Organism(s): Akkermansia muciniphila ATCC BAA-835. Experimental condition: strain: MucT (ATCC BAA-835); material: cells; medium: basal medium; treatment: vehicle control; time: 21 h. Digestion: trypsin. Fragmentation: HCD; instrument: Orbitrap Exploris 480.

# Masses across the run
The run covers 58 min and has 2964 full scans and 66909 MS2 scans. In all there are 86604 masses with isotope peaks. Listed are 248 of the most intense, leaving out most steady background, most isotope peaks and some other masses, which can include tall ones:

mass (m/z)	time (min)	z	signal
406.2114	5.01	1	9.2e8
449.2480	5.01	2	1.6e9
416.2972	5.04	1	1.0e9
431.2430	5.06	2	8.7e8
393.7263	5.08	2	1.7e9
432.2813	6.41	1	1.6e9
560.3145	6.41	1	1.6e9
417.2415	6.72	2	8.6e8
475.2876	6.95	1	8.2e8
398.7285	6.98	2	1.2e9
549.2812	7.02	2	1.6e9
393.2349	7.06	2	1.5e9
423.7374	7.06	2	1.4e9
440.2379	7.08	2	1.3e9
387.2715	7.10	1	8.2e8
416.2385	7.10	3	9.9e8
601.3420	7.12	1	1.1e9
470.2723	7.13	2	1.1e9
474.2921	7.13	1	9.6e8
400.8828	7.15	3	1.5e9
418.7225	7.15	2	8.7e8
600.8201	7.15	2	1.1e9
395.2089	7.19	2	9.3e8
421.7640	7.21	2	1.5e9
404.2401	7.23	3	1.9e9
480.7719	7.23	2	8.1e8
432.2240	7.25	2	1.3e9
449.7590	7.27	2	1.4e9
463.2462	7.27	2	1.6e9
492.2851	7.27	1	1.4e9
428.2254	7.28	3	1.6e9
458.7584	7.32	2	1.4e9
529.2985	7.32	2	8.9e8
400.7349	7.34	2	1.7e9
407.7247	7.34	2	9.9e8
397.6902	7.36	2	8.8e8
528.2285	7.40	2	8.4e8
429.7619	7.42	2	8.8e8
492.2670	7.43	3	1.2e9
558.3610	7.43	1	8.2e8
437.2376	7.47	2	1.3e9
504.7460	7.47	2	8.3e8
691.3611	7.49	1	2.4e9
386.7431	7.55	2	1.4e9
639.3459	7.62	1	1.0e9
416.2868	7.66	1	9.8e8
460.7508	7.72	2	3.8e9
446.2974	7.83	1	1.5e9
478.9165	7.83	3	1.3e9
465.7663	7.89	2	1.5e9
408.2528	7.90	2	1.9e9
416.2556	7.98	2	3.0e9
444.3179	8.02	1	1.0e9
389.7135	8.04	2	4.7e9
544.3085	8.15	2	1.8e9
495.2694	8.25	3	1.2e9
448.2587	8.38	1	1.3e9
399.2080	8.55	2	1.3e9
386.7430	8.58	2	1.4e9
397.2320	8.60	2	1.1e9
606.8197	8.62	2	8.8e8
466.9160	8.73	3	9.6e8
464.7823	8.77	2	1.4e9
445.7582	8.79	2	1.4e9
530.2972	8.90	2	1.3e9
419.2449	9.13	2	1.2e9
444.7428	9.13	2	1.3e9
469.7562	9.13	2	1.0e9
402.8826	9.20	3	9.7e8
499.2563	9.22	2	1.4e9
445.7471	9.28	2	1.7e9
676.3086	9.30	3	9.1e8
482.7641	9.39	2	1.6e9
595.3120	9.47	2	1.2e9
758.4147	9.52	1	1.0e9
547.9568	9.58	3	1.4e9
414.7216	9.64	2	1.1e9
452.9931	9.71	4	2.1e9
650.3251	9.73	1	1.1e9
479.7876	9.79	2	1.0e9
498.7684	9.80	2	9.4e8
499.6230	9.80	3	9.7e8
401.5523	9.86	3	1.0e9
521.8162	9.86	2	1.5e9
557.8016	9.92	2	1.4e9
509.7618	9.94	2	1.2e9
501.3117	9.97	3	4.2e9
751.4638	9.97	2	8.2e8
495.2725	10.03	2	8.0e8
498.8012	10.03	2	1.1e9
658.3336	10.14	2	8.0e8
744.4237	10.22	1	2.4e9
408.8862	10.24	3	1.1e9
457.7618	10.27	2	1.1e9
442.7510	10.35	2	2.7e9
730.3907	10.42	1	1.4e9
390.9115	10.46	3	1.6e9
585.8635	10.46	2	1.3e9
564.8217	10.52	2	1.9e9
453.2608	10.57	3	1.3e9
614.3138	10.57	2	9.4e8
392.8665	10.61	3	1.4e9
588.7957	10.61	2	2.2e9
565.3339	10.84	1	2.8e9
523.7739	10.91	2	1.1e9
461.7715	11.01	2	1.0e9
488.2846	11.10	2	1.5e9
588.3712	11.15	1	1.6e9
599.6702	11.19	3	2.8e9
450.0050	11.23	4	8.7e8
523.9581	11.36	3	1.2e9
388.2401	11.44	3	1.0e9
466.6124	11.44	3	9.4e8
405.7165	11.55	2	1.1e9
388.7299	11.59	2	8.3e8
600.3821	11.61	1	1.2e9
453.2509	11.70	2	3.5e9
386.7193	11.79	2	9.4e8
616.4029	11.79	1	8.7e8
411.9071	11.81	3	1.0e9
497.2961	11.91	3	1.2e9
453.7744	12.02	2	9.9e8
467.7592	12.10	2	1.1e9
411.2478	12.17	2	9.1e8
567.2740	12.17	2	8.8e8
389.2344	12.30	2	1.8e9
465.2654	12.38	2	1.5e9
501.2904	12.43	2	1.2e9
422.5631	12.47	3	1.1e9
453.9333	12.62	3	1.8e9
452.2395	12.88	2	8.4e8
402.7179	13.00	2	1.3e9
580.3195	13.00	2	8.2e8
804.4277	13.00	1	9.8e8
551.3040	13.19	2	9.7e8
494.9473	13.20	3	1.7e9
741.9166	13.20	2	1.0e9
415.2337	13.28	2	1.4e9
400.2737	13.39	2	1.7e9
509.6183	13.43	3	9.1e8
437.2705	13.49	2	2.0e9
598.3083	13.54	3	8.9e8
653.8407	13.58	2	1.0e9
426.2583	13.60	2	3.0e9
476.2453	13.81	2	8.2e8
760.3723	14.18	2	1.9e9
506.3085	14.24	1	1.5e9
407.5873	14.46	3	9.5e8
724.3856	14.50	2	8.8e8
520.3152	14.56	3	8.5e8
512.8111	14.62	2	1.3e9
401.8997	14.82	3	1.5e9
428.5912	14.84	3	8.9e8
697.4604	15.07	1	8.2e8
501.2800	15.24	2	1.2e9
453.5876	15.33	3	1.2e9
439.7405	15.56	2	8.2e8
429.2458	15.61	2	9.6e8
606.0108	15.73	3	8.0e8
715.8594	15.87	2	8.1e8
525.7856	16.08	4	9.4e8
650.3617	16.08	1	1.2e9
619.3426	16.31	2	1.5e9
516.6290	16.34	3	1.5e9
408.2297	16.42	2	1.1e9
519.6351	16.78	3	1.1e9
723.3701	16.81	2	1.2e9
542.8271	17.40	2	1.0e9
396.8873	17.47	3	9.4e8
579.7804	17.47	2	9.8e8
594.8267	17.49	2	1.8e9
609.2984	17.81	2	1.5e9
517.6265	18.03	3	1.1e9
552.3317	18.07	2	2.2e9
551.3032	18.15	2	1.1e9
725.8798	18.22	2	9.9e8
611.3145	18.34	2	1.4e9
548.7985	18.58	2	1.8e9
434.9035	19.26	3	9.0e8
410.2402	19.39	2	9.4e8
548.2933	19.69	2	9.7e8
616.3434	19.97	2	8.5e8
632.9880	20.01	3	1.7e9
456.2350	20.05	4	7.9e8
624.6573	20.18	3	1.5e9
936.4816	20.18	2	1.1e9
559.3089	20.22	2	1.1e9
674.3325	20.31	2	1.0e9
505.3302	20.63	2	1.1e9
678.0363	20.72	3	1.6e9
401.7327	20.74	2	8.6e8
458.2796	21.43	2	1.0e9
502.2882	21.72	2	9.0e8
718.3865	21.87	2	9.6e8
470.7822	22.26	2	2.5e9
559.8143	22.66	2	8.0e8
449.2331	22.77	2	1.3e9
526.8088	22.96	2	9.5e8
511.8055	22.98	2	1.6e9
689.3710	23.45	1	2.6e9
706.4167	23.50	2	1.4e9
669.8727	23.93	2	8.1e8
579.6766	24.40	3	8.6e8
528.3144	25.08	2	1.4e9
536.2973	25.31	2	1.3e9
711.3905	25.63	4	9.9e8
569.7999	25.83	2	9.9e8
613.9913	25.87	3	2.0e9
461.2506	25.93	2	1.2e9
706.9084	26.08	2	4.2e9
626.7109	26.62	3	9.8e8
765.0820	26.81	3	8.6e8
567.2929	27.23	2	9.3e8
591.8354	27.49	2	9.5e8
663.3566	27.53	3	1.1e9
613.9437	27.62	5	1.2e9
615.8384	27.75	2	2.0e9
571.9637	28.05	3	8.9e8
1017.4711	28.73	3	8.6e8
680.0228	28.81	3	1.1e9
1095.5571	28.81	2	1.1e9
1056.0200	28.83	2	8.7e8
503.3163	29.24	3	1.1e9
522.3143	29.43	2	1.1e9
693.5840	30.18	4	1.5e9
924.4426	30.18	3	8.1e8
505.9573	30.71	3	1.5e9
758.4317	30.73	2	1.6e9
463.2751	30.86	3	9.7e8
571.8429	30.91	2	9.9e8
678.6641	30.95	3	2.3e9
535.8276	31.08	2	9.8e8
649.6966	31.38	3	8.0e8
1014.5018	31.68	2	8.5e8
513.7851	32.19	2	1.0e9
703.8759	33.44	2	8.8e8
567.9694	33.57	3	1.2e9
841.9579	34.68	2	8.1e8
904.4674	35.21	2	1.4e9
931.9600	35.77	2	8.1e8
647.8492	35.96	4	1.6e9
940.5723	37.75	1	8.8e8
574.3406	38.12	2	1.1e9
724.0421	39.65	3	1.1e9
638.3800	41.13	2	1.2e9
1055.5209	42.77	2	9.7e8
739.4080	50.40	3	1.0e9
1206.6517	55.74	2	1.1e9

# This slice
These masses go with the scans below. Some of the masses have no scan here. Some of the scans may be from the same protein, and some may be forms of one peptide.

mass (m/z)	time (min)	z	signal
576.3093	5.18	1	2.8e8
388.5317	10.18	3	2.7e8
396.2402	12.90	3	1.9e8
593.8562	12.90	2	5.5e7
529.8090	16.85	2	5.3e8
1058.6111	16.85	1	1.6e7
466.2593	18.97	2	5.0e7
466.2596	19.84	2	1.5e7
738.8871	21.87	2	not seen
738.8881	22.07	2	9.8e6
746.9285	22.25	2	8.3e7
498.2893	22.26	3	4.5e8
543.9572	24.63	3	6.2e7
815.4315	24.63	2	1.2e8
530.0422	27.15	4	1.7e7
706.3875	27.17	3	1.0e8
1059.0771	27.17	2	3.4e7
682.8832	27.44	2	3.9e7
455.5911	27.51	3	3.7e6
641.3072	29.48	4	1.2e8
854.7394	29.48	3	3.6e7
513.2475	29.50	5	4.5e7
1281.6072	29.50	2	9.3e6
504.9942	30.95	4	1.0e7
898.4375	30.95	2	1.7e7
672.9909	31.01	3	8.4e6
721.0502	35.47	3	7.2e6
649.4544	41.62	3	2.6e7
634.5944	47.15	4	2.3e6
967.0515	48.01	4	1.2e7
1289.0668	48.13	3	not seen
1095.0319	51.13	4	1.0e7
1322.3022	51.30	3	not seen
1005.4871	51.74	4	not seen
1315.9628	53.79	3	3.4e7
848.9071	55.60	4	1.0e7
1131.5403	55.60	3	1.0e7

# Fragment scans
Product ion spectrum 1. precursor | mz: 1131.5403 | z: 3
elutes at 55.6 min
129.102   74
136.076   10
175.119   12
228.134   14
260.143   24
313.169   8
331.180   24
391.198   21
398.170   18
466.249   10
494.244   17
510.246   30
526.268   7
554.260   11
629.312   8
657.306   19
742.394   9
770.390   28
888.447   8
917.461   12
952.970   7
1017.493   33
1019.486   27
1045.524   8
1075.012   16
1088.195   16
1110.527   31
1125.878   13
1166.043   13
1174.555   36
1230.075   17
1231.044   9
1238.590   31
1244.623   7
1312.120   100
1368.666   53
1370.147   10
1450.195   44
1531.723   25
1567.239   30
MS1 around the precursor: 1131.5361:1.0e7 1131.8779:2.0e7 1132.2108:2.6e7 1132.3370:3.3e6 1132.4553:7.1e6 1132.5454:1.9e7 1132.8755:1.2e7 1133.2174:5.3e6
Shortlist:
1. MKAYYIFQQADEETISNILDWMRNQER [95%]
Protein: Uncharacterized protein (Amuc_0229, B2UMC3)
Fragment ions: immonium Y at 136.08; y1 at 175.12; internal NI at 228.13; b2 at 260.14; b3-H2O at 313.17; b3 at 331.18; internal AYY at 398.17; a4 at 466.25; b4 at 494.24; y7^2 at 510.25; internal KAYY at 526.27; a5 at 629.31; b5 at 657.31; a6 at 742.39; b6 at 770.39; y14^2 at 888.45; b7 at 917.46; y15^2 at 952.97; y16^2 at 1017.49; y7 at 1019.49; b8 at 1045.52; y17^2 at 1075.01; y18^2 at 1110.53; parent-NH3^3 at 1125.88; y19-NH3^2 at 1166.04; y19^2 at 1174.56; y20-NH3^2 at 1230.08; y20^2 at 1238.59; b10 at 1244.62; y21^2 at 1312.12; y22^2 at 1368.67; y23^2 at 1450.20; y24^2 at 1531.72; y25^2 at 1567.24

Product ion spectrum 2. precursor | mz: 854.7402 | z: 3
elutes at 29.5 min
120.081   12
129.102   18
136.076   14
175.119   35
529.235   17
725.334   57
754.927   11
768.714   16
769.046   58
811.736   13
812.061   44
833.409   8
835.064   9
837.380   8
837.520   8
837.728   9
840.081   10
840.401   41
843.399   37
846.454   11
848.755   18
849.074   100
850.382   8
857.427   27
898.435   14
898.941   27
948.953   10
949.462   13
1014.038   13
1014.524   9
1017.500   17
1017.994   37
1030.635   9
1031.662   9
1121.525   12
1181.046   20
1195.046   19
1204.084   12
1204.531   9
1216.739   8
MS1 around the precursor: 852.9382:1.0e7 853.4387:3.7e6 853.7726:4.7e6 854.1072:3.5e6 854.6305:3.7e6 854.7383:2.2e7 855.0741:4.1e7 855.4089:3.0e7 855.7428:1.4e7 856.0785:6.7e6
Shortlist:
1. EEGGRHTPFFNNYRPQFYFR [90%]
Protein: Elongation factor Tu (tuf, B2UQY9)
Fragment ions: immonium F at 120.08; immonium Y at 136.08; y1 at 175.12; b5 at 529.24; y18^3 at 768.71; y6-NH3 at 840.40; y6 at 857.43; y13^2 at 898.44; y13^2+i at 898.94; y14^2 at 948.95; y14^2+i at 949.46

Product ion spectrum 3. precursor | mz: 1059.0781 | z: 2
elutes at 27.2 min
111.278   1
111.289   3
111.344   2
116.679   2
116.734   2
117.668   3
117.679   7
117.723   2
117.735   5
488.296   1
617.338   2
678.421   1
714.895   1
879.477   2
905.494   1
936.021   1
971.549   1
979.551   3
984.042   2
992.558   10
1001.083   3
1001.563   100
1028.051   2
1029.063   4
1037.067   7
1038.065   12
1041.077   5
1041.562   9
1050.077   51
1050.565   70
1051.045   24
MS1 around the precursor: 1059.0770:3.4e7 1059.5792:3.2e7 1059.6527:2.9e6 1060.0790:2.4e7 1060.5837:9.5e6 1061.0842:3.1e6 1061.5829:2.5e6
Shortlist:
1. FAIREGGRTVGAGRISEILD [90%]
Protein: Elongation factor Tu (tuf, B2UQY9)
Fragment ions: b4 at 488.30; b5 at 617.34; b14^2 at 714.90; b17^2 at 879.48; b18^2 at 936.02; b19-NH3^2 at 984.04; b19^2 at 992.56; parent-H2O^2 at 1050.08; parent-NH3^2 at 1050.57

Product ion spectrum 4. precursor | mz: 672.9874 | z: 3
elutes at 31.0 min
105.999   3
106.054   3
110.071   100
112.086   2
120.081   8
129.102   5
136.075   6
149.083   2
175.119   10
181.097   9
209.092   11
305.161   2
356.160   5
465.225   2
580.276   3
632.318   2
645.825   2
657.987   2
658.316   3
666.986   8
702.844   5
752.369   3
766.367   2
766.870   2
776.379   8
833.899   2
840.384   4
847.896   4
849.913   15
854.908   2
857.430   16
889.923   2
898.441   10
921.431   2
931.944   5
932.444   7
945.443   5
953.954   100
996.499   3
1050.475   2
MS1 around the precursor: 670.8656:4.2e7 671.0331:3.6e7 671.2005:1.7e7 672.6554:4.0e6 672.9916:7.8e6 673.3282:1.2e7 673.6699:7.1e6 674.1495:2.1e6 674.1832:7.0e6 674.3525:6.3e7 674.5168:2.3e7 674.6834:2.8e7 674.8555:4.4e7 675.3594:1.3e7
Shortlist: no confident match

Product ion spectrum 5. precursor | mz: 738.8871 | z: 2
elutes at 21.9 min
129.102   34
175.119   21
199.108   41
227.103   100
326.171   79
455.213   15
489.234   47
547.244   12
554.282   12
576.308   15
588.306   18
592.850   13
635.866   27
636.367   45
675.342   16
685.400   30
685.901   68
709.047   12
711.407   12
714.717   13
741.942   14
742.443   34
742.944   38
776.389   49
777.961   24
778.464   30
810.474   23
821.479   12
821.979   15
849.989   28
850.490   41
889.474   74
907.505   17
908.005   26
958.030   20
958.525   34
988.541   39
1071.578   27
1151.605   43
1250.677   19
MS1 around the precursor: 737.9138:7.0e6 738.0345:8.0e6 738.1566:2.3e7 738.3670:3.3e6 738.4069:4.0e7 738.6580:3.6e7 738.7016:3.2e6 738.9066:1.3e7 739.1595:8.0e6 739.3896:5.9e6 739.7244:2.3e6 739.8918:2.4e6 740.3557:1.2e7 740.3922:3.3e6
Shortlist:
1. [Delta:H(2)C(2)]-AEVYVLTKEEGGR [85%]
Protein: Elongation factor Tu (tuf, B2UQY9)
Fragment ions: y1 at 175.12; a2 at 199.11; b2 at 227.10; b3 at 326.17; b4 at 489.23; y5 at 547.24; y10^2 at 576.31; b5 at 588.31; y6 at 675.34; y7 at 776.39; y8 at 889.47; y9 at 988.54; y10 at 1151.61; y11 at 1250.68

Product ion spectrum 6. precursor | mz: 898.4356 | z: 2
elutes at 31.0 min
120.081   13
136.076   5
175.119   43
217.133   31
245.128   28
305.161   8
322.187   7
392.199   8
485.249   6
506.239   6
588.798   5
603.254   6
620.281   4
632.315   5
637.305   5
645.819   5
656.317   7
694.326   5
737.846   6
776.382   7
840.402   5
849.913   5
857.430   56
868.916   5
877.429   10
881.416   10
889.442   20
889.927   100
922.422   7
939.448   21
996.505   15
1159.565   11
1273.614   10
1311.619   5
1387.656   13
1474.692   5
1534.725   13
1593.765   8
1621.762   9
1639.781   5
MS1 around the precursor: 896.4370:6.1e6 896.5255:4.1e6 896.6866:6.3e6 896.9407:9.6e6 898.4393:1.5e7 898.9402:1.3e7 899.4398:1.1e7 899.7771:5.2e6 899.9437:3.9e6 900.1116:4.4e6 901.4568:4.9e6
Shortlist:
1. PFFNNYRPQFYFR [99%]
Protein: Elongation factor Tu (tuf, B2UQY9)
Fragment ions: immonium F at 120.08; immonium Y at 136.08; y1 at 175.12; a2 at 217.13; b2 at 245.13; y2-NH3 at 305.16; y2 at 322.19; b3 at 392.20; y3 at 485.25; b4 at 506.24; y8^2 at 588.80; b5-NH3 at 603.25; b5 at 620.28; y4 at 632.32; y9-NH3^2 at 637.31; y9^2 at 645.82; b10^2 at 656.32; y10-NH3^2 at 694.33; b11^2 at 737.85; y11^2 at 776.38; y6-NH3 at 840.40; y12^2 at 849.91; y6 at 857.43; parent-H2O^2 at 889.44; parent-NH3^2 at 889.93; b7-NH3 at 922.42; b7 at 939.45; y7-NH3 at 996.51; y8-NH3 at 1159.57; y9-NH3 at 1273.61; b10 at 1311.62; y10-NH3 at 1387.66; b11 at 1474.69; y11-NH3 at 1534.73; a12 at 1593.77; b12 at 1621.76

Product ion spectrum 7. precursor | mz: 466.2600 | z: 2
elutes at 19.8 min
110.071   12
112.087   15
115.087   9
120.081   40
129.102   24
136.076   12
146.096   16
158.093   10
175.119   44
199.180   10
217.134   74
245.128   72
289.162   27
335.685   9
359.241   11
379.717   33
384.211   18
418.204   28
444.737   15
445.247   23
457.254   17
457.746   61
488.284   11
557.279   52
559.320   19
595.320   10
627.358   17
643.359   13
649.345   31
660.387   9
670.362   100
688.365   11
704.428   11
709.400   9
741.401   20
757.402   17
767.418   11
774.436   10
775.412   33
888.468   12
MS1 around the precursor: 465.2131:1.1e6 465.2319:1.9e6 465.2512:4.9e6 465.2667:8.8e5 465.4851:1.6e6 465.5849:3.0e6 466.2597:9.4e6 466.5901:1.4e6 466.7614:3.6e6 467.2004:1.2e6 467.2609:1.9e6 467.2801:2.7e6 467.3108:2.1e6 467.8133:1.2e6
Shortlist:
1. [Delta:H(2)C(2)]-FAIREGGR [80%]
Protein: Elongation factor Tu (tuf, B2UQY9), if the peptide is right
Fragment ions: immonium R-NH3 at 112.09; immonium F at 120.08; a1 at 146.10; y1-NH3 at 158.09; y1 at 175.12; a2 at 217.13; b2 at 245.13; y3 at 289.16; y6-NH3^2 at 335.69; y7^2 at 379.72; y4 at 418.20; parent-H2O^2 at 457.25; parent-NH3^2 at 457.75; y5-NH3 at 557.28; b5 at 643.36; y6-NH3 at 670.36; y7-NH3 at 741.40; b7 at 757.40

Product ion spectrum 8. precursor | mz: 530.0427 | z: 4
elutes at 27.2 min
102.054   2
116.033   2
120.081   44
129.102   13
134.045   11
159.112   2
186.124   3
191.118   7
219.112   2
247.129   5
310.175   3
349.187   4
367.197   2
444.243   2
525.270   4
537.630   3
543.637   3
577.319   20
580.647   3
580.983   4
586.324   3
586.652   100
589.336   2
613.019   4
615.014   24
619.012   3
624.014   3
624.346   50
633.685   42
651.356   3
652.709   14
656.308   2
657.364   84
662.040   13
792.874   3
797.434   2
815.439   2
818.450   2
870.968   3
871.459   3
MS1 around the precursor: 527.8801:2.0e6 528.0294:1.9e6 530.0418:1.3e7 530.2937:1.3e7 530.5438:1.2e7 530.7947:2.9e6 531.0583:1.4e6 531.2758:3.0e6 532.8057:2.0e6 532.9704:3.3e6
Shortlist:
1. FAIREGGRTVGAGRISEILD [90%]
Protein: Elongation factor Tu (tuf, B2UQY9)
Fragment ions: immonium E at 102.05; y1-H2O at 116.03; immonium F at 120.08; y1 at 134.05; a2 at 191.12; b2 at 219.11; y2 at 247.13; b8^2 at 444.24; b16^3 at 543.64; b17^3 at 586.65; b18^3 at 624.35; y18^3 at 633.69; y19^3 at 657.36; b19^3 at 662.04; b17-NH3^2 at 870.97

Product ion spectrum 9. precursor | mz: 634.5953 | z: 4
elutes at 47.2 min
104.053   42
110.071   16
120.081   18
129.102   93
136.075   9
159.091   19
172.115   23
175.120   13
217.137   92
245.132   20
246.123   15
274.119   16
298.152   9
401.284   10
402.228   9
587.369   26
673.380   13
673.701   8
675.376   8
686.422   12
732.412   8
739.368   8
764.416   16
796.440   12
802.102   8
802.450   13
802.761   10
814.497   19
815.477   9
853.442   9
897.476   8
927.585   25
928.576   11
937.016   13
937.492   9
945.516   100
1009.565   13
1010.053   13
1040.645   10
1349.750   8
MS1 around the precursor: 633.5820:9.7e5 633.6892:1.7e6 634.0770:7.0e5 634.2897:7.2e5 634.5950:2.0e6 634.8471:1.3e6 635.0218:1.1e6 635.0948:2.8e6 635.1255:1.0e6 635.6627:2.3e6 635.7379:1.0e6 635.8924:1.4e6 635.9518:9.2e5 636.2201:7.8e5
Shortlist:
1. MLSWKPSNEIGDHLLQVWLLR [99%]
Protein: Uncharacterized protein (Amuc_0229, B2UMC3)
Fragment ions: immonium M at 104.05; immonium H at 110.07; immonium W at 159.09; y1 at 175.12; a2 at 217.14; b2 at 245.13; internal SW-CO at 246.12; internal SW at 274.12; y3 at 401.28; y4 at 587.37; y17^3 at 673.38; y11^2 at 675.38; y5 at 686.42; y19^3 at 764.42; y13^2 at 796.44; y20^3 at 802.10; y6 at 814.50; y7 at 927.59; y16-NH3^2 at 937.02; y16^2 at 945.52; y17^2 at 1009.57; y8 at 1040.65; y11 at 1349.75

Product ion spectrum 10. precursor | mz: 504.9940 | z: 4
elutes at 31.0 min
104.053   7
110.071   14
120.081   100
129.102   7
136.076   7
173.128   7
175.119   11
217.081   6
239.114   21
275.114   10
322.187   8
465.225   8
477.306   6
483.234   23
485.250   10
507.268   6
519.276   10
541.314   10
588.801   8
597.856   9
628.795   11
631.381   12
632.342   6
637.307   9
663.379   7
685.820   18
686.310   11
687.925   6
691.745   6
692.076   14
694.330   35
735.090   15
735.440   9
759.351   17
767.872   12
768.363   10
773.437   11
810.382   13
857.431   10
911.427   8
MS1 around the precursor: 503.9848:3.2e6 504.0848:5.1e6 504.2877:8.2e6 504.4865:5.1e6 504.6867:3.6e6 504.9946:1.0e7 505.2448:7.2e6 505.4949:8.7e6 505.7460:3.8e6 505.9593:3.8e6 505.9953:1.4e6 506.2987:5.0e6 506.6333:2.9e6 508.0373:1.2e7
Compared with scan 6, this peptide measures about 221.09 Da heavier. The two peak together, so the shorter may have broken off the longer in the ion source. The peaks in common include that scan's y1, y2, y3, y6 and y8^2.
Shortlist:
1. HTPFFNN[Ammonia-loss]YRPQFYFR [70%]
Protein: Elongation factor Tu (tuf, B2UQY9), if the peptide is right
Fragment ions: immonium H at 110.07; immonium F at 120.08; immonium Y at 136.08; y1 at 175.12; b2 at 239.11; y2 at 322.19; b4-H2O at 465.23; b4 at 483.23; y3 at 485.25; y7^2 at 507.27; y8^2 at 588.80; y9-NH3^2 at 628.80; y9^2 at 637.31; y10-NH3^2 at 685.82; y10^2 at 694.33; y11-NH3^2 at 759.35; y6 at 857.43

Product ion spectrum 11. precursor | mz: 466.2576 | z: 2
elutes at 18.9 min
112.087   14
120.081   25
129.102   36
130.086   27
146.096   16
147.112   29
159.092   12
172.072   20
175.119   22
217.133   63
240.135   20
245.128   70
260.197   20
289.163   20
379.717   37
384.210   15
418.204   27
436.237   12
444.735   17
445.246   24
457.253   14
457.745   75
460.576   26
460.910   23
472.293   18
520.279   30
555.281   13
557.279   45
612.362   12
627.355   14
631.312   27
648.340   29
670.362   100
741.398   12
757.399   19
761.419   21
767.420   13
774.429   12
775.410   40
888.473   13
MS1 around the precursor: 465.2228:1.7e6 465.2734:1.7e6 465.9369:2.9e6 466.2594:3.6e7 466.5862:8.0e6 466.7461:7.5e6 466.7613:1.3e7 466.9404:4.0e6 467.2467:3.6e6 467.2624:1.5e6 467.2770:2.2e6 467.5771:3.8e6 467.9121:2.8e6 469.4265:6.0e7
Shortlist:
1. [Delta:H(2)C(2)]-FAIREGGR [85%]
Protein: Elongation factor Tu (tuf, B2UQY9)
Fragment ions: immonium R-NH3 at 112.09; immonium F at 120.08; a1 at 146.10; y1 at 175.12; a2 at 217.13; b2 at 245.13; y3 at 289.16; y7^2 at 379.72; y4 at 418.20; parent-H2O^2 at 457.25; parent-NH3^2 at 457.75; y5-NH3 at 557.28; y6-NH3 at 670.36; y7-NH3 at 741.40; b7 at 757.40

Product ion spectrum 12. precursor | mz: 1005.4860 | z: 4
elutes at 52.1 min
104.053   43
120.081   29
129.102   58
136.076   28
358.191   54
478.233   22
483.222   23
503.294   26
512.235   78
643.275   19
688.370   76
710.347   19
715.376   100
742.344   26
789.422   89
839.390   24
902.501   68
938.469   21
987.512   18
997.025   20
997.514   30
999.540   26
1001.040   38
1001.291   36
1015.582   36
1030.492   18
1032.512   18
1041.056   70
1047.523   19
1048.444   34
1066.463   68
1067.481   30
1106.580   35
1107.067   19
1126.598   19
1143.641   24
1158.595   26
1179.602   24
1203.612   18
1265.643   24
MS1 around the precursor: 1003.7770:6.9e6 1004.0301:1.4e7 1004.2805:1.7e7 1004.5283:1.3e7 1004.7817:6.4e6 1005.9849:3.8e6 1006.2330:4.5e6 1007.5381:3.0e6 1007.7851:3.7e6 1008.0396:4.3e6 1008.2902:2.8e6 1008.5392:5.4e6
Shortlist:
1. TTDVTGC[Propionamide]CTLPEGVEMVMPGDNVNLEVQLITPIAMEK [35%]
Protein: Elongation factor Tu (tuf, B2UQY9), if the peptide is right
Fragment ions: immonium M at 104.05; y1-H2O at 129.10; y4 at 478.23; internal PGDNV at 483.22; internal PEGVE at 512.24; internal PEGVEM at 643.28; y6 at 688.37; y7 at 789.42; y8 at 902.50; y9 at 1015.58; y19^2 at 1041.06; b10-H2O at 1048.44; b10 at 1066.46; y20^2 at 1106.58; y10-NH3 at 1126.60; y10 at 1143.64

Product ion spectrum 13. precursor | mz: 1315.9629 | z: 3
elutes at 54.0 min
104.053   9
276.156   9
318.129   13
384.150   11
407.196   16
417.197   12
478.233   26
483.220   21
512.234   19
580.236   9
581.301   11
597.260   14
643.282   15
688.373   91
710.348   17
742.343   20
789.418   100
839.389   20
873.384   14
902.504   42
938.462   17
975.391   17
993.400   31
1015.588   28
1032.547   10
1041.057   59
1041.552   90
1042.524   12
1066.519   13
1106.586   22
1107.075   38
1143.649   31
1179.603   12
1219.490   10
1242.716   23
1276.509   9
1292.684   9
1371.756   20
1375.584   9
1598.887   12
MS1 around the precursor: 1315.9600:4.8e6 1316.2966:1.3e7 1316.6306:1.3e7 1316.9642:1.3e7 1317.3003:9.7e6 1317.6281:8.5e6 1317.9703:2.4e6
Shortlist:
1. TTDVTGCCT[Dehydrated]LPEGVEM[Oxidation]VMPGDNVNLEVQLITPIAMEK [10%]
2. TTDVT[Dehydrated]GCCTLPEGVEM[Oxidation]VMPGDNVNLEVQLITPIAMEK [10%]
3. TTDVTGCCT[Dehydrated]LPEGVEMVM[Oxidation]PGDNVNLEVQLITPIAMEK [5%]
4. TTDVTGCCTLPE[Dehydrated]GVEM[Oxidation]VMPGDNVNLEVQLITPIAMEK [5%]
Same sequence; the site is what is uncertain.
Protein: Elongation factor Tu (tuf, B2UQY9), if the peptide is right
Fragment ions for the first candidate: immonium M at 104.05; y2 at 276.16; b3 at 318.13; internal PGDN at 384.15; y3 at 407.20; b4 at 417.20; y4 at 478.23; internal PGDNV at 483.22; internal PEGVE at 512.23; internal PGDNVN at 597.26; y6 at 688.37; y7 at 789.42; y8 at 902.50; y9 at 1015.59; y19-NH3^2 at 1032.55; y19^2 at 1041.06; y19^2+i at 1041.55; y20^2 at 1106.59; y10 at 1143.65; y11 at 1242.72; y12 at 1371.76; y14 at 1598.89

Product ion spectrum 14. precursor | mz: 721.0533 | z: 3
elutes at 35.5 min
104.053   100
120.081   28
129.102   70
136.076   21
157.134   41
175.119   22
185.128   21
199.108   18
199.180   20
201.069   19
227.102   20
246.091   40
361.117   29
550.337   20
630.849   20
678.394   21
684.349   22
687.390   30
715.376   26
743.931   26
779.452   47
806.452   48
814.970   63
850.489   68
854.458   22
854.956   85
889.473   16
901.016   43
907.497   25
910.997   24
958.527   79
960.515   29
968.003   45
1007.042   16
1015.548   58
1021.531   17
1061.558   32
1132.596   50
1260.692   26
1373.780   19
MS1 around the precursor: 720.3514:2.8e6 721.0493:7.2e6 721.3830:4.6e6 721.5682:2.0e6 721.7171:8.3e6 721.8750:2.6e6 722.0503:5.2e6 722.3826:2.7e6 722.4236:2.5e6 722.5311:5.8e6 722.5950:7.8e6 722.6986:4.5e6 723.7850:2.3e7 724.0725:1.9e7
Shortlist:
1. MNDTAAAILKATAALRDGTEK [90%]
Protein: Uracil-DNA glycosylase superfamily (Amuc_0211, B2UMA6)
Fragment ions: immonium M at 104.05; y1-H2O at 129.10; internal AI-CO at 157.13; internal AI at 185.13; b2 at 246.09; b3 at 361.12; y12^2 at 630.85; y13^2 at 687.39; parent-NH3^3 at 715.38; y14^2 at 743.93; y15^2 at 779.45; y16-NH3^2 at 806.45; y16^2 at 814.97; y17^2 at 850.49; y8 at 889.47; y18^2 at 901.02; y19^2 at 958.53; y9 at 960.52; y20-NH3^2 at 1007.04; y20^2 at 1015.55; y10 at 1061.56; y11 at 1132.60; y12 at 1260.69; y13 at 1373.78

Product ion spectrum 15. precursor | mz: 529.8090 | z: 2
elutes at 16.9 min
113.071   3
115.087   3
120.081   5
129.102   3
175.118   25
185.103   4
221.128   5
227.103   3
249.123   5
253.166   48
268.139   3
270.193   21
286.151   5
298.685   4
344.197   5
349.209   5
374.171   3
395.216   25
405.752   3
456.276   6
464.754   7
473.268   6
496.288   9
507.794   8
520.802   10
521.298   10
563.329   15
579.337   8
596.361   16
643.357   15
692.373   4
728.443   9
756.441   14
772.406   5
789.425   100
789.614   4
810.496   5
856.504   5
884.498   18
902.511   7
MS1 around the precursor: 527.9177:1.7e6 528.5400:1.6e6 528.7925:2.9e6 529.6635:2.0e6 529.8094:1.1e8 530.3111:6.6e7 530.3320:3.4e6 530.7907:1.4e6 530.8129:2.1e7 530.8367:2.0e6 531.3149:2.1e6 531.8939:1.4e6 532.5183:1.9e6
Shortlist:
1. LRPEFIQR [99%]
Protein: Uncharacterized protein (Amuc_0229, B2UMC3)
Fragment ions: immonium F at 120.08; y1 at 175.12; internal PE at 227.10; b2-NH3 at 253.17; b2 at 270.19; y2-NH3 at 286.15; internal PEF at 374.17; y6^2 at 395.22; y7-NH3^2 at 464.75; y7^2 at 473.27; b4 at 496.29; parent-H2O^2 at 520.80; parent-NH3^2 at 521.30; y4 at 563.33; b5 at 643.36; y5 at 692.37; a6 at 728.44; b6 at 756.44; y6 at 789.43; a7 at 856.50; b7 at 884.50

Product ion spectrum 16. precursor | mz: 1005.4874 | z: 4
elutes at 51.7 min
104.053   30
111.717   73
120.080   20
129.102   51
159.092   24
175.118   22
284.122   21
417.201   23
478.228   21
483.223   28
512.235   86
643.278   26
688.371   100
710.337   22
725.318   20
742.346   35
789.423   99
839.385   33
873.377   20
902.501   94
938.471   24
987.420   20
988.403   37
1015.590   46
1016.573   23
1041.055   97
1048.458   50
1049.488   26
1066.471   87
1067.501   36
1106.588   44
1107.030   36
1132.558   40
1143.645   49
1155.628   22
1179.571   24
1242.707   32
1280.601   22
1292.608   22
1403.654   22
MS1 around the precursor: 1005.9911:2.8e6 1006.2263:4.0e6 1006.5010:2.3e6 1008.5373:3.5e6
Shortlist:
1. TTDVTGCC[Propionamide]TLPEGVEMVMPGDNVNLEVQLITPIAMEK [35%]
Protein: Elongation factor Tu (tuf, B2UQY9), if the peptide is right
Fragment ions: immonium M at 104.05; y1-H2O at 129.10; b4 at 417.20; y4 at 478.23; internal PGDNV at 483.22; internal PEGVE at 512.24; internal PEGVEM at 643.28; y6 at 688.37; y7 at 789.42; y8 at 902.50; y9 at 1015.59; y19^2 at 1041.06; b10-H2O at 1048.46; b10 at 1066.47; y20^2 at 1106.59; y10 at 1143.65; y11 at 1242.71

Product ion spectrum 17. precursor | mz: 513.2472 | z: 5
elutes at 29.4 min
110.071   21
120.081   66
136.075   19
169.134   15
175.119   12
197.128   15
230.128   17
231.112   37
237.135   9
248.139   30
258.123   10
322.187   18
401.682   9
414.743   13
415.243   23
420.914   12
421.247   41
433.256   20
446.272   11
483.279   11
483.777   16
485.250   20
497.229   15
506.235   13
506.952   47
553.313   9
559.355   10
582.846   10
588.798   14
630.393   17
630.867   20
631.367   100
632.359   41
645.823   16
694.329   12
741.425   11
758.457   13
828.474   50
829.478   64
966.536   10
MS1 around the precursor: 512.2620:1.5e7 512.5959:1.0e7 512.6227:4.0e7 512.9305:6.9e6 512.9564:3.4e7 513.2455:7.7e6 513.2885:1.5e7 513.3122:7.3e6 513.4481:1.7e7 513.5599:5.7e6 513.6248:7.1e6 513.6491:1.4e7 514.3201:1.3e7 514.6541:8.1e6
Compared with scan 6, this peptide measures about 766.34 Da heavier. Recurring here: that scan's y1, y2, y3, y8^2 and y9^2.
Shortlist:
1. EEGGRHTPFFNNYRPQFYFR [90%]
Protein: Elongation factor Tu (tuf, B2UQY9)
Fragment ions: immonium H at 110.07; immonium F at 120.08; immonium Y at 136.08; y1 at 175.12; y2 at 322.19; y3 at 485.25; b9-H2O^2 at 497.23; b9^2 at 506.24; y8^2 at 588.80; y9^2 at 645.82; y10-NH3^2 at 694.33

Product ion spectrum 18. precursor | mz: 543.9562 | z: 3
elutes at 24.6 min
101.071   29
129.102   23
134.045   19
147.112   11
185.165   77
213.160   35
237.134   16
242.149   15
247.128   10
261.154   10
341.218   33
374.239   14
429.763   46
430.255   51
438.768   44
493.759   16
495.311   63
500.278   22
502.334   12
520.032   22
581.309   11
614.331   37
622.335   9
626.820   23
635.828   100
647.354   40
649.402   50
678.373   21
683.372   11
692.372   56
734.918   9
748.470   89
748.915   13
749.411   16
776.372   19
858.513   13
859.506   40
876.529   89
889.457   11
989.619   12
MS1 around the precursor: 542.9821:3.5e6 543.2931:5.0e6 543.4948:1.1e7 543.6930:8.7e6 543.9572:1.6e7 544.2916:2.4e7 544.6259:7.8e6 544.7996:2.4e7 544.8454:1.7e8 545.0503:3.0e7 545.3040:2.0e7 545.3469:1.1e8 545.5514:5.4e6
Compared with scan 3, this peptide measures about 487.29 Da lighter. Moved by the same mass, divided by the ion's charge: scan 3's b17^2 to 635.83 (b13^2 here), b18^2 to 692.37 (b14^2 here), b19^2 to 748.92 (b15^2 here).
Shortlist:
1. EGGRTVGAGRISEILD [60%]
Protein: Elongation factor Tu (tuf, B2UQY9), if the peptide is right
Fragment ions: y1 at 134.05; y2 at 247.13; b13-H2O^2 at 626.82; b13^2 at 635.83; b14-H2O^2 at 683.37; b14^2 at 692.37; b15^2 at 748.92; b15^2+i at 749.41
Probably co-isolated: VLQVFKLNK, 2+, precursor 544.84. Ions: y1 at 147.11; b2 at 213.16; y2 at 261.15; b3 at 341.22; y3 at 374.24; y4 at 502.33; y5 at 649.40; y6 at 748.47; y7 at 876.53; y8 at 989.62

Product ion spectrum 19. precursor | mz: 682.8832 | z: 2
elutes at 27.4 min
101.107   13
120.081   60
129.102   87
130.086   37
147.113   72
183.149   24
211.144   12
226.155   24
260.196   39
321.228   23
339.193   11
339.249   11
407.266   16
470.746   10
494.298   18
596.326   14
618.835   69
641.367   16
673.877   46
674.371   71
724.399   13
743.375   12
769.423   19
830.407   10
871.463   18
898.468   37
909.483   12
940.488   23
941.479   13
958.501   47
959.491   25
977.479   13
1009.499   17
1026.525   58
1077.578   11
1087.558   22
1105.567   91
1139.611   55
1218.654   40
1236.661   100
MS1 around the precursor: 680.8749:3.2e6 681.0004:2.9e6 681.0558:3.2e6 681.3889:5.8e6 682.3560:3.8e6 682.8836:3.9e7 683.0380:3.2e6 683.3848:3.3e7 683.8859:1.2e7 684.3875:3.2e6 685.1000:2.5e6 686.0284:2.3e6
Shortlist:
1. KPLQEQFSFIK [99%]
Protein: Uncharacterized protein (Amuc_0229, B2UMC3)
Fragment ions: a1 at 101.11; immonium F at 120.08; y1-H2O at 129.10; y1-NH3 at 130.09; y1 at 147.11; internal PL-CO at 183.15; internal PL at 211.14; b2 at 226.16; y2 at 260.20; b3-H2O at 321.23; y3 at 407.27; b8-H2O^2 at 470.75; y4 at 494.30; y10^2 at 618.84; y5 at 641.37; parent-H2O^2 at 673.88; parent-NH3^2 at 674.37; b6 at 724.40; internal PLQEQF at 743.38; y6 at 769.42; b7 at 871.46; y7 at 898.47; b8-H2O at 940.49; b8-NH3 at 941.48; b8 at 958.50; y8-NH3 at 1009.50; y8 at 1026.53; a9 at 1077.58; b9-H2O at 1087.56; b9 at 1105.57; y9 at 1139.61; b10 at 1218.65; y10 at 1236.66

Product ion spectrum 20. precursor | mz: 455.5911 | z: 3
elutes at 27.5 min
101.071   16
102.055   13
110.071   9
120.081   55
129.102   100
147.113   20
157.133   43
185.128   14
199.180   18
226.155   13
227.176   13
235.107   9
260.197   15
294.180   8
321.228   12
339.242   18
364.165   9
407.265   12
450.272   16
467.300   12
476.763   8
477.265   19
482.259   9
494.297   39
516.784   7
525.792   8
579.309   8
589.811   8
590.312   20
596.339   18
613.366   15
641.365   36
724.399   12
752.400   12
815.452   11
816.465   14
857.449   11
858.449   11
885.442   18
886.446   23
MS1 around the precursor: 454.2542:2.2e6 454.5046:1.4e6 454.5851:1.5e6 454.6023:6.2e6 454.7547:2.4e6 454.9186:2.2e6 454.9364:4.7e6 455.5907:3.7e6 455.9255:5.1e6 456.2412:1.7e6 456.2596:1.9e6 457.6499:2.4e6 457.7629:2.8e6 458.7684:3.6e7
Same neutral mass as scan 19, at another charge and at about the same time. Recurring here: that scan's b2, b6, y1, y2, y3, y4 and y5.
Shortlist:
1. KPLQEQFSFIK [99%]
Protein: Uncharacterized protein (Amuc_0229, B2UMC3)
Fragment ions: immonium Q at 101.07; immonium E at 102.06; immonium F at 120.08; y1-H2O at 129.10; y1 at 147.11; b2 at 226.16; internal FS at 235.11; y2 at 260.20; b3-H2O at 321.23; b3 at 339.24; y3 at 407.27; b4-NH3 at 450.27; b4 at 467.30; y4 at 494.30; b5-NH3 at 579.31; b5 at 596.34; y5 at 641.37; b6 at 724.40; y6-NH3 at 752.40

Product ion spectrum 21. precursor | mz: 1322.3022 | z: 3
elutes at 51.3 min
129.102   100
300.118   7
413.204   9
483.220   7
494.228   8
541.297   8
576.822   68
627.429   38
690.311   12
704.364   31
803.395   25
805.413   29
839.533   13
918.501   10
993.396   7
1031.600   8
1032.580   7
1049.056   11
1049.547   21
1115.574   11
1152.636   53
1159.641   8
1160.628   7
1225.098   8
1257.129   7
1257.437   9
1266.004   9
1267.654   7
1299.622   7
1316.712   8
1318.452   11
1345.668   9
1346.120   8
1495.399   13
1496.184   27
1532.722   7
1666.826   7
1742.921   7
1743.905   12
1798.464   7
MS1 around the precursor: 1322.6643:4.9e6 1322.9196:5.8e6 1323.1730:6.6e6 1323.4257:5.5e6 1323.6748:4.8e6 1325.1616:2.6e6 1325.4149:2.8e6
Shortlist:
1. TTDVTGCCTLPEGVEMVMPGDNVNLEVQLITPIAM[Oxidation]EK selected as M+1 [40%]
2. TTDVTGCCTLPEGVEMVMPGDN[Deamidated]VNLEVQLITPIAM[Oxidation]EK [10%]
3. TTDVTGCCTLPEGVEMVMPGDNVN[Deamidated]LEVQLITPIAM[Oxidation]EK [5%]
Either deamidation, or the instrument picked a heavier isotope.
Protein: Elongation factor Tu (tuf, B2UQY9), if the peptide is right
Fragment ions for the first candidate: y1-H2O at 129.10; b3-H2O at 300.12; y4 at 494.23; y6 at 704.36; y7 at 805.41; y8 at 918.50; y19^2 at 1049.06; y10 at 1159.64

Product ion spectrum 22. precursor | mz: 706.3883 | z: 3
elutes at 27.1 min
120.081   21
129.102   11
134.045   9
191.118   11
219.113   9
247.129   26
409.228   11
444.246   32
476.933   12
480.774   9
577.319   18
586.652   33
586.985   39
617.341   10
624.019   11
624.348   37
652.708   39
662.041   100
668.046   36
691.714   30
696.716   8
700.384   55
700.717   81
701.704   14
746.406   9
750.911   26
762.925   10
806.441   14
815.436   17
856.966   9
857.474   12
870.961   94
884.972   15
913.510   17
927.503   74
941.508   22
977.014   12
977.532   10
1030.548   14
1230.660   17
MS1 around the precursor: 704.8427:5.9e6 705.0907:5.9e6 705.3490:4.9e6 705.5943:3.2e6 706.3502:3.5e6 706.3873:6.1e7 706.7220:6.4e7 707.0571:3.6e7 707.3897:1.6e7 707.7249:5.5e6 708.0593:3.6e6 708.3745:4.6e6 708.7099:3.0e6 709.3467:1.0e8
The same neutral mass as scan 8, at another charge and at about the same time. Recurring here: that scan's b2, b8^2, y1 and y2.
Shortlist:
1. FAIREGGRTVGAGRISEILD [90%]
Protein: Elongation factor Tu (tuf, B2UQY9)
Fragment ions: immonium F at 120.08; y1 at 134.05; a2 at 191.12; b2 at 219.11; y2 at 247.13; b8^2 at 444.25; b5 at 617.34; parent-H2O^3 at 700.38; parent-NH3^3 at 700.72; y15^2 at 750.91; b15-NH3^2 at 762.93; b16-NH3^2 at 806.44; y16^2 at 815.44; b17-NH3^2 at 870.96; y17-NH3^2 at 884.97; b18-NH3^2 at 927.50; y18-NH3^2 at 941.51; y10 at 1030.55; y12 at 1230.66

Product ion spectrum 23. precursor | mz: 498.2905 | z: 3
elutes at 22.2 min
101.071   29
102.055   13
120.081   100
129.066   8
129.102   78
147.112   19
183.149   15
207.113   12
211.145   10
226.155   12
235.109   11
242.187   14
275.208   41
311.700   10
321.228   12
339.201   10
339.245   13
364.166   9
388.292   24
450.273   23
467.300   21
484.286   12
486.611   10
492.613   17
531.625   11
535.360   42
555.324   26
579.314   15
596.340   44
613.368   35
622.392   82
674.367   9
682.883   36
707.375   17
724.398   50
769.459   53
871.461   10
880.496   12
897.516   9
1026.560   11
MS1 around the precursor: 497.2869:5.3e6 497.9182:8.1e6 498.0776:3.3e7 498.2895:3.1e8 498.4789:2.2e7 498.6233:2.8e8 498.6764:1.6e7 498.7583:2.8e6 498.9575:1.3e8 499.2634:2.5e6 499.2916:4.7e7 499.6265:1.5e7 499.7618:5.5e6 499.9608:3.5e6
Relative to scan 19, the neutral mass is about 128.10 Da heavier. The peaks in common include that scan's b2, b6, b7 and y1. Shifted by that mass: scan 19's y2 to 388.29 (y3 here), y3 to 535.36 (y4 here), y4 to 622.39 (y5 here), y5 to 769.46 (y6 here), y6 to 897.52 (y7 here).
Shortlist:
1. KPLQEQFSFIKK [99%]
Protein: Uncharacterized protein (Amuc_0229, B2UMC3)
Fragment ions: immonium Q at 101.07; immonium E at 102.06; immonium F at 120.08; y1-H2O at 129.10; y1 at 147.11; internal PL-CO at 183.15; internal FS-CO at 207.11; internal PL at 211.15; b2 at 226.16; internal FS at 235.11; internal IK at 242.19; y2 at 275.21; y5^2 at 311.70; b3-H2O at 321.23; internal PLQ at 339.20; y3 at 388.29; b4-NH3 at 450.27; b4 at 467.30; parent-NH3^3 at 492.61; y4 at 535.36; b5-NH3 at 579.31; b5 at 596.34; y5 at 622.39; y11-NH3^2 at 674.37; y11^2 at 682.88; b6-NH3 at 707.38; b6 at 724.40; y6 at 769.46; b7 at 871.46; y7-NH3 at 880.50; y7 at 897.52; y8 at 1026.56

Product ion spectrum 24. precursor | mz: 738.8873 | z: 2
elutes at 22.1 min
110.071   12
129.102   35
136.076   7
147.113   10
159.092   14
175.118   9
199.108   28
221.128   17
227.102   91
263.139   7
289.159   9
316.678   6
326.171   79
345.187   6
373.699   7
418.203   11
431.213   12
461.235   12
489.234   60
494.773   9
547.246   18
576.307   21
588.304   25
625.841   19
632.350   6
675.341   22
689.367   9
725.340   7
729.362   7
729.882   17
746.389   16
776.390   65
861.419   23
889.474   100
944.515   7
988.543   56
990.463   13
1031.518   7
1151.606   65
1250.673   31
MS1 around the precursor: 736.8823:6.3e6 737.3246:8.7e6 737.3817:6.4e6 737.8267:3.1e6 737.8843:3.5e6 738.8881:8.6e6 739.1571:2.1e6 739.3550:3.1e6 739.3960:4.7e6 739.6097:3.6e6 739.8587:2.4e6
The same precursor as scan 5 and at about the same time. Recurring here: that scan's y5, y6, y7, y8, y9, y10, y10^2 and y11.
Shortlist:
1. [Delta:H(2)C(2)]-AEVYVLTKEEGGR [85%]
Protein: Elongation factor Tu (tuf, B2UQY9)
Fragment ions: immonium Y at 136.08; y1 at 175.12; a2 at 199.11; b2 at 227.10; internal VY at 263.14; y3 at 289.16; b3 at 326.17; y4 at 418.20; b4 at 489.23; y9^2 at 494.77; y5 at 547.25; y10^2 at 576.31; b5 at 588.30; y11^2 at 625.84; y6 at 675.34; parent-H2O^2 at 729.88; y7 at 776.39; y8 at 889.47; y9 at 988.54; y10 at 1151.61; y11 at 1250.67

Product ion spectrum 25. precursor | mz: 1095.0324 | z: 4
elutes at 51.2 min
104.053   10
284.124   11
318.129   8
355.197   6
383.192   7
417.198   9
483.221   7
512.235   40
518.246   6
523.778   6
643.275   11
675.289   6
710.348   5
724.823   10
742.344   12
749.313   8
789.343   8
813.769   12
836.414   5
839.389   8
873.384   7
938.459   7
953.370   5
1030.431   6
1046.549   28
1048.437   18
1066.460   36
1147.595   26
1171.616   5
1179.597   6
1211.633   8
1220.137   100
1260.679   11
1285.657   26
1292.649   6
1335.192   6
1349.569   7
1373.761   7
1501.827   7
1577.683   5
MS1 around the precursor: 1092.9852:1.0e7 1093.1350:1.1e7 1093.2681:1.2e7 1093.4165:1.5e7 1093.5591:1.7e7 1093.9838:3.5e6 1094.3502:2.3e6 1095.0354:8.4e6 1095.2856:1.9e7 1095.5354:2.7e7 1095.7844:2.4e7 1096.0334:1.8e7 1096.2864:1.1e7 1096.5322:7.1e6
Shortlist:
1. TTDVTGC[Propionamide]CTLPEGVEMVMPGDNVNLEVQLITPIAMEKAMR [40%]
Protein: Elongation factor Tu (tuf, B2UQY9), if the peptide is right
Fragment ions: immonium M at 104.05; internal PEG at 284.12; b3 at 318.13; y6^2 at 383.19; b4 at 417.20; internal PGDNV at 483.22; internal PEGVE at 512.24; b5 at 518.25; y9^2 at 523.78; internal PEGVEM at 643.28; b7 at 749.31; y22^3 at 813.77; y7 at 836.41; b9 at 953.37; y9 at 1046.55; b10-H2O at 1048.44; b10 at 1066.46; y10 at 1147.60; y21^2 at 1171.62; y22-NH3^2 at 1211.63; y22^2 at 1220.14; y11 at 1260.68; y23^2 at 1285.66; y24^2 at 1335.19; b13 at 1349.57; y12 at 1373.76; y13 at 1501.83; b15 at 1577.68

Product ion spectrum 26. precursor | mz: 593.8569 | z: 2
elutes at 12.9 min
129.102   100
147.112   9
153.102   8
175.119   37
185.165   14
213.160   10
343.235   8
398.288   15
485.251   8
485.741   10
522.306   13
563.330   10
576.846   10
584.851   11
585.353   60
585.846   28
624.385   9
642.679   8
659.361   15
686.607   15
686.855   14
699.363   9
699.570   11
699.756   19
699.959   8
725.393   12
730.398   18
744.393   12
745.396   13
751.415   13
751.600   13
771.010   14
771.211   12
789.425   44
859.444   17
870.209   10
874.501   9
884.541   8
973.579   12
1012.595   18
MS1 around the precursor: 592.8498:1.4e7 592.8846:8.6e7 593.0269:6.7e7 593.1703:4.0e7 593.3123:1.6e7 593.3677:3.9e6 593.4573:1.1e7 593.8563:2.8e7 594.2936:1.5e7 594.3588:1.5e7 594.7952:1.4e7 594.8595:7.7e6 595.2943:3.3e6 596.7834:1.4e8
Compared with scan 15, this peptide measures about 128.10 Da heavier. The peaks in common include scan 15's y1, y4 and y6. Shifted by that mass: scan 15's b2 to 398.29 (b3 here), b4 to 624.39 (b5 here), b6 to 884.54 (b7 here), b7 to 1012.60 (b8 here).
Shortlist:
1. KLRPEFIQR [99%]
Protein: Uncharacterized protein (Amuc_0229, B2UMC3)
Fragment ions: y1 at 175.12; b3 at 398.29; y4 at 563.33; parent-H2O^2 at 584.85; b5 at 624.39; y6 at 789.43; b7 at 884.54; b8 at 1012.60
Probably co-isolated: EAQEAHSFIR, 2+, precursor 594.29. Ions: y4 at 522.31; y5 at 659.36; y6 at 730.40; y7 at 859.44

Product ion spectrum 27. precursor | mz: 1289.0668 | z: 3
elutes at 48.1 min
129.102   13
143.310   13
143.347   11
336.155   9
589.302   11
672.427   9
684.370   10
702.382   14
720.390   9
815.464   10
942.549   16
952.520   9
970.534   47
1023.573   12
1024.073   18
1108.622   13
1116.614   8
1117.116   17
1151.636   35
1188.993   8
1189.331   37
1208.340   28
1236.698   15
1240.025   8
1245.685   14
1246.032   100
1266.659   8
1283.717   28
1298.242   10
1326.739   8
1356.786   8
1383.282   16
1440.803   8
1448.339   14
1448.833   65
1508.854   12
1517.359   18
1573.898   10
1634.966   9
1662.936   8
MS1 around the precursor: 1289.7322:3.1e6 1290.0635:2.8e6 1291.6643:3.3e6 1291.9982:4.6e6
Shortlist:
1. SFTIGTLLHPSPASPIANKLWPERPIQQLKELGIL [60%]
Protein: Uracil-DNA glycosylase superfamily (Amuc_0211, B2UMA6), if the peptide is right
Fragment ions: b3 at 336.16; b6-H2O at 589.30; y6 at 672.43; b7-H2O at 702.38; b7 at 720.39; b8-H2O at 815.46; b9-H2O at 952.52; b9 at 970.53; b20^2 at 1023.57; b20^2+i at 1024.07; b21^2 at 1116.61; b21^2+i at 1117.12; y26^2 at 1448.34

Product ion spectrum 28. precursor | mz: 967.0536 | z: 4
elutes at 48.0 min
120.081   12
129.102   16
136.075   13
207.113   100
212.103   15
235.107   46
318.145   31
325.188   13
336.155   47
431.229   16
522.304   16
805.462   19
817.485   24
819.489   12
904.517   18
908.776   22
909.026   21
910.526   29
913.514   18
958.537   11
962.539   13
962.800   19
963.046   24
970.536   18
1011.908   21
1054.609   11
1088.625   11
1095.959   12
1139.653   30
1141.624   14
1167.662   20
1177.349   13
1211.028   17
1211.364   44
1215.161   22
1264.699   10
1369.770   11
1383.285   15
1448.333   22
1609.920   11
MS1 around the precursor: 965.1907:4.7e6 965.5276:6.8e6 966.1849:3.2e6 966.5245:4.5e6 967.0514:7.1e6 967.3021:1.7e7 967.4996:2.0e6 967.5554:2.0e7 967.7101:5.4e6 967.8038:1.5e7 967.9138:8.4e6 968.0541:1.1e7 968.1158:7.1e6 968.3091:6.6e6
Shortlist:
1. SFTIGTLLHPSPASPIANKLWPERPIQQLKELGIL [60%]
Protein: Uracil-DNA glycosylase superfamily (Amuc_0211, B2UMA6), if the peptide is right
Fragment ions: immonium F at 120.08; a2 at 207.11; b2 at 235.11; b3-H2O at 318.15; b3 at 336.16; b4-H2O at 431.23; y14^2 at 817.49; y21^3 at 819.49; y24^3 at 904.52; y15^2 at 910.53; parent-H2O^4 at 962.54; parent-NH3^4 at 962.80; parent-NH3^4+i at 963.05; b9 at 970.54; y31^3 at 1139.65; y32^3 at 1177.35; y33^3 at 1211.03; y33^3+i at 1211.36; y26^2 at 1448.33

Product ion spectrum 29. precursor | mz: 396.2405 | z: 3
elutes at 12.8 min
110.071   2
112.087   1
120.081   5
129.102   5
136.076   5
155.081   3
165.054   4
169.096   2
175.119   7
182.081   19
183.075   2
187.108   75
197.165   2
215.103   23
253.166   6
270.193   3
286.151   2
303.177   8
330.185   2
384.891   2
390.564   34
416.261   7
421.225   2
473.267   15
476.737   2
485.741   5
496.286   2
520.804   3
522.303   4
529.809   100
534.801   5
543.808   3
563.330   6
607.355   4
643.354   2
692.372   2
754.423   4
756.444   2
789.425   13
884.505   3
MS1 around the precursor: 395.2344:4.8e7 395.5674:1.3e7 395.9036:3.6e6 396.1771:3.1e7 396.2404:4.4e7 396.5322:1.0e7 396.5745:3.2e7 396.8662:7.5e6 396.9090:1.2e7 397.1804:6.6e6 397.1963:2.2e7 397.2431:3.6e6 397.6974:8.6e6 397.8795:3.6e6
The same neutral mass as scan 26, at another charge and at about the same time. Shared peaks include that scan's y1, y4 and y6.
Shortlist:
1. KLRPEFIQR [99%]
Protein: Uncharacterized protein (Amuc_0229, B2UMC3)
Fragment ions: immonium R-NH3 at 112.09; immonium F at 120.08; y1 at 175.12; internal LR at 270.19; y2-NH3 at 286.15; y2 at 303.18; parent-NH3^3 at 390.56; y3 at 416.26; y7^2 at 473.27; internal LRPE at 496.29; y8-H2O^2 at 520.80; y8^2 at 529.81; y4 at 563.33; b5-NH3 at 607.36; y5 at 692.37; b6-NH3 at 754.42; y6 at 789.43

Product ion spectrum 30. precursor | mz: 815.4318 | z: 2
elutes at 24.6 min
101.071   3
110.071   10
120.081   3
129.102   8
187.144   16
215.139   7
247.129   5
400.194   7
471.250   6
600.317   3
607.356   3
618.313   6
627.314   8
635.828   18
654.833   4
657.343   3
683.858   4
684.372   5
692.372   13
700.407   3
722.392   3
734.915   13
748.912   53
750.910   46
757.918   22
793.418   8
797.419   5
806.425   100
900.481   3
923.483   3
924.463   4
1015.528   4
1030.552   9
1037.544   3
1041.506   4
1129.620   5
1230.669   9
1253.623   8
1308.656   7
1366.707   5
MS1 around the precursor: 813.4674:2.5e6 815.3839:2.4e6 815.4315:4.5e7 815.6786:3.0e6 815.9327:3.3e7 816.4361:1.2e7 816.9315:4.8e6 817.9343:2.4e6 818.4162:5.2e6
Against scan 3, the neutral mass is about 487.29 Da lighter. Moved by the same mass, divided by the ion's charge: scan 3's b14^2 to 471.25 (b10^2 here), b17^2 to 635.83 (b13^2 here), b18^2 to 692.37 (b14^2 here), b19^2 to 748.91 (b15^2 here).
Shortlist:
1. EGGRTVGAGRISEILD [99%]
Protein: Elongation factor Tu (tuf, B2UQY9)
Fragment ions: y2 at 247.13; b4 at 400.19; b10^2 at 471.25; b13-NH3^2 at 627.31; b13^2 at 635.83; b14-NH3^2 at 683.86; b14^2 at 692.37; y14^2 at 722.39; b15^2 at 748.91; y15^2 at 750.91; parent-H2O^2 at 806.43; b10-H2O at 923.48; b10-NH3 at 924.46; y10 at 1030.55; b11-NH3 at 1037.54; y11 at 1129.62; y12 at 1230.67; b13-NH3 at 1253.62; b14-NH3 at 1366.71

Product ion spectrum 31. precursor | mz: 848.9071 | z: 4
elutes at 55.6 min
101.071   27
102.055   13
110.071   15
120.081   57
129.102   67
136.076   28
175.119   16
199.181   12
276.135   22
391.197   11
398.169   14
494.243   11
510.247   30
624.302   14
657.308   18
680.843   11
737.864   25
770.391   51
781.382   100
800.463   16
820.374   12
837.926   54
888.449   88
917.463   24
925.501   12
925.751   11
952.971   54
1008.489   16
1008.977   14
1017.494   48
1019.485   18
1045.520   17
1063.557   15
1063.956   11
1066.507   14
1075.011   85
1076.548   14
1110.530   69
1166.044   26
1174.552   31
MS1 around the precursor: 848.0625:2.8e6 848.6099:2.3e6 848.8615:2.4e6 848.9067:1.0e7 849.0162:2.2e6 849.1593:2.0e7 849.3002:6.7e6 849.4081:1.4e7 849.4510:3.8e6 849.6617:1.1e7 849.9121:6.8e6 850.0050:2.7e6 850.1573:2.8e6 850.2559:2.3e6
The same neutral mass as scan 1, in a different charge state and at about the same time. Shared peaks include scan 1's y7, y7^2, y14^2, y15^2, y16^2, y17^2, y18^2 and y19^2.
Shortlist:
1. MKAYYIFQQADEETISNILDWMRNQER [98%]
Protein: Uncharacterized protein (Amuc_0229, B2UMC3)
Fragment ions: immonium Q at 101.07; immonium E at 102.06; immonium F at 120.08; immonium Y at 136.08; y1 at 175.12; internal FQ at 276.14; internal AYY at 398.17; b4 at 494.24; y7^2 at 510.25; y9^2 at 624.30; b5 at 657.31; y10^2 at 680.84; y11^2 at 737.86; b6 at 770.39; y12^2 at 781.38; y13^2 at 837.93; y14^2 at 888.45; b7 at 917.46; y15^2 at 952.97; y16-H2O^2 at 1008.49; y16-NH3^2 at 1008.98; y16^2 at 1017.49; y7 at 1019.49; b8 at 1045.52; y17^2 at 1075.01; y18^2 at 1110.53; y19-NH3^2 at 1166.04; y19^2 at 1174.55

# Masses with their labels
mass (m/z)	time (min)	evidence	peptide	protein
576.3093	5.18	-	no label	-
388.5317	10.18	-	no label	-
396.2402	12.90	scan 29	KLRPEFIQR	Uncharacterized protein (B2UMC3)
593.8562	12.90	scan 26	KLRPEFIQR	Uncharacterized protein (B2UMC3)
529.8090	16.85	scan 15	LRPEFIQR	Uncharacterized protein (B2UMC3)
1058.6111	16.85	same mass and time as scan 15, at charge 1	LRPEFIQR	Uncharacterized protein (B2UMC3)
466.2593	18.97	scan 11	[Delta:H(2)C(2)]-FAIREGGR	tuf
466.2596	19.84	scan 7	[Delta:H(2)C(2)]-FAIREGGR (uncertain)	tuf, if the peptide is right
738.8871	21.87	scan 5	[Delta:H(2)C(2)]-AEVYVLTKEEGGR	tuf
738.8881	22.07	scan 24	[Delta:H(2)C(2)]-AEVYVLTKEEGGR	tuf
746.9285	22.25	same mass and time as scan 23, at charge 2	KPLQEQFSFIKK	Uncharacterized protein (B2UMC3)
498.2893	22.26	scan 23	KPLQEQFSFIKK	Uncharacterized protein (B2UMC3)
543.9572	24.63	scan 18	EGGRTVGAGRISEILD (uncertain)	tuf, if the peptide is right
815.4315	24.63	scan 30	EGGRTVGAGRISEILD	tuf
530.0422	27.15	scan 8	FAIREGGRTVGAGRISEILD	tuf
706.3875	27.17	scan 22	FAIREGGRTVGAGRISEILD	tuf
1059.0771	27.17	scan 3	FAIREGGRTVGAGRISEILD	tuf
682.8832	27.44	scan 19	KPLQEQFSFIK	Uncharacterized protein (B2UMC3)
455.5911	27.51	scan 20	KPLQEQFSFIK	Uncharacterized protein (B2UMC3)
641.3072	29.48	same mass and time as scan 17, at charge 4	EEGGRHTPFFNNYRPQFYFR	tuf
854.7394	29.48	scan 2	EEGGRHTPFFNNYRPQFYFR	tuf
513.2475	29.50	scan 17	EEGGRHTPFFNNYRPQFYFR	tuf
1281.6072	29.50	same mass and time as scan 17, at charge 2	EEGGRHTPFFNNYRPQFYFR	tuf
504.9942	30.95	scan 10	HTPFFNN[Ammonia-loss]YRPQFYFR (uncertain)	tuf, if the peptide is right
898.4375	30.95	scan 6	PFFNNYRPQFYFR	tuf
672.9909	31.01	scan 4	no label	-
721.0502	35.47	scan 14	MNDTAAAILKATAALRDGTEK	Uracil-DNA glycosylase superfamily (B2UMA6)
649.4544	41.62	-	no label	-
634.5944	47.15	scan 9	MLSWKPSNEIGDHLLQVWLLR	Uncharacterized protein (B2UMC3)
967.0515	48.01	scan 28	SFTIGTLLHPSPASPIANKLWPERPIQQLKELGIL (uncertain)	Uracil-DNA glycosylase superfamily (B2UMA6), if the peptide is right
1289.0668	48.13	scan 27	SFTIGTLLHPSPASPIANKLWPERPIQQLKELGIL (uncertain)	Uracil-DNA glycosylase superfamily (B2UMA6), if the peptide is right
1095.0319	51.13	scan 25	TTDVTGC[Propionamide]CTLPEGVEMVMPGDNVNLEVQLITPIAMEKAMR (only a guess)	tuf, if the peptide is right
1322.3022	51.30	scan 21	TTDVTGCCTLPEGVEMVMPGDNVNLEVQLITPIAM[Oxidation]EK selected as M+1 (only a guess)	tuf, if the peptide is right
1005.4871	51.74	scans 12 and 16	TTDVTGCC[Propionamide]TLPEGVEMVMPGDNVNLEVQLITPIAMEK (only a guess)	tuf, if the peptide is right
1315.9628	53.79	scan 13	TTDVTGCCT[Dehydrated]LPEGVEM[Oxidation]VMPGDNVNLEVQLITPIAMEK (only a guess)	tuf, if the peptide is right
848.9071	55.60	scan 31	MKAYYIFQQADEETISNILDWMRNQER	Uncharacterized protein (B2UMC3)
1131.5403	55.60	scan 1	MKAYYIFQQADEETISNILDWMRNQER	Uncharacterized protein (B2UMC3)

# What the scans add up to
- Scans 1, 9, 15, 19, 20, 23, 26, 29 and 31: 6 peptides of Uncharacterized protein (Amuc_0229, B2UMC3). These scans cover residues 1-27 and 42-83 of its 165 residues.
- Scans 2, 3, 5, 6, 8, 11, 17, 22, 24 and 30: 6 peptides of Elongation factor Tu (tuf, B2UQY9). These scans cover residues 307-334 and 375-394 of its 394 residues. Scans 7, 10, 12, 13, 16, 18, 21 and 25 may belong here too.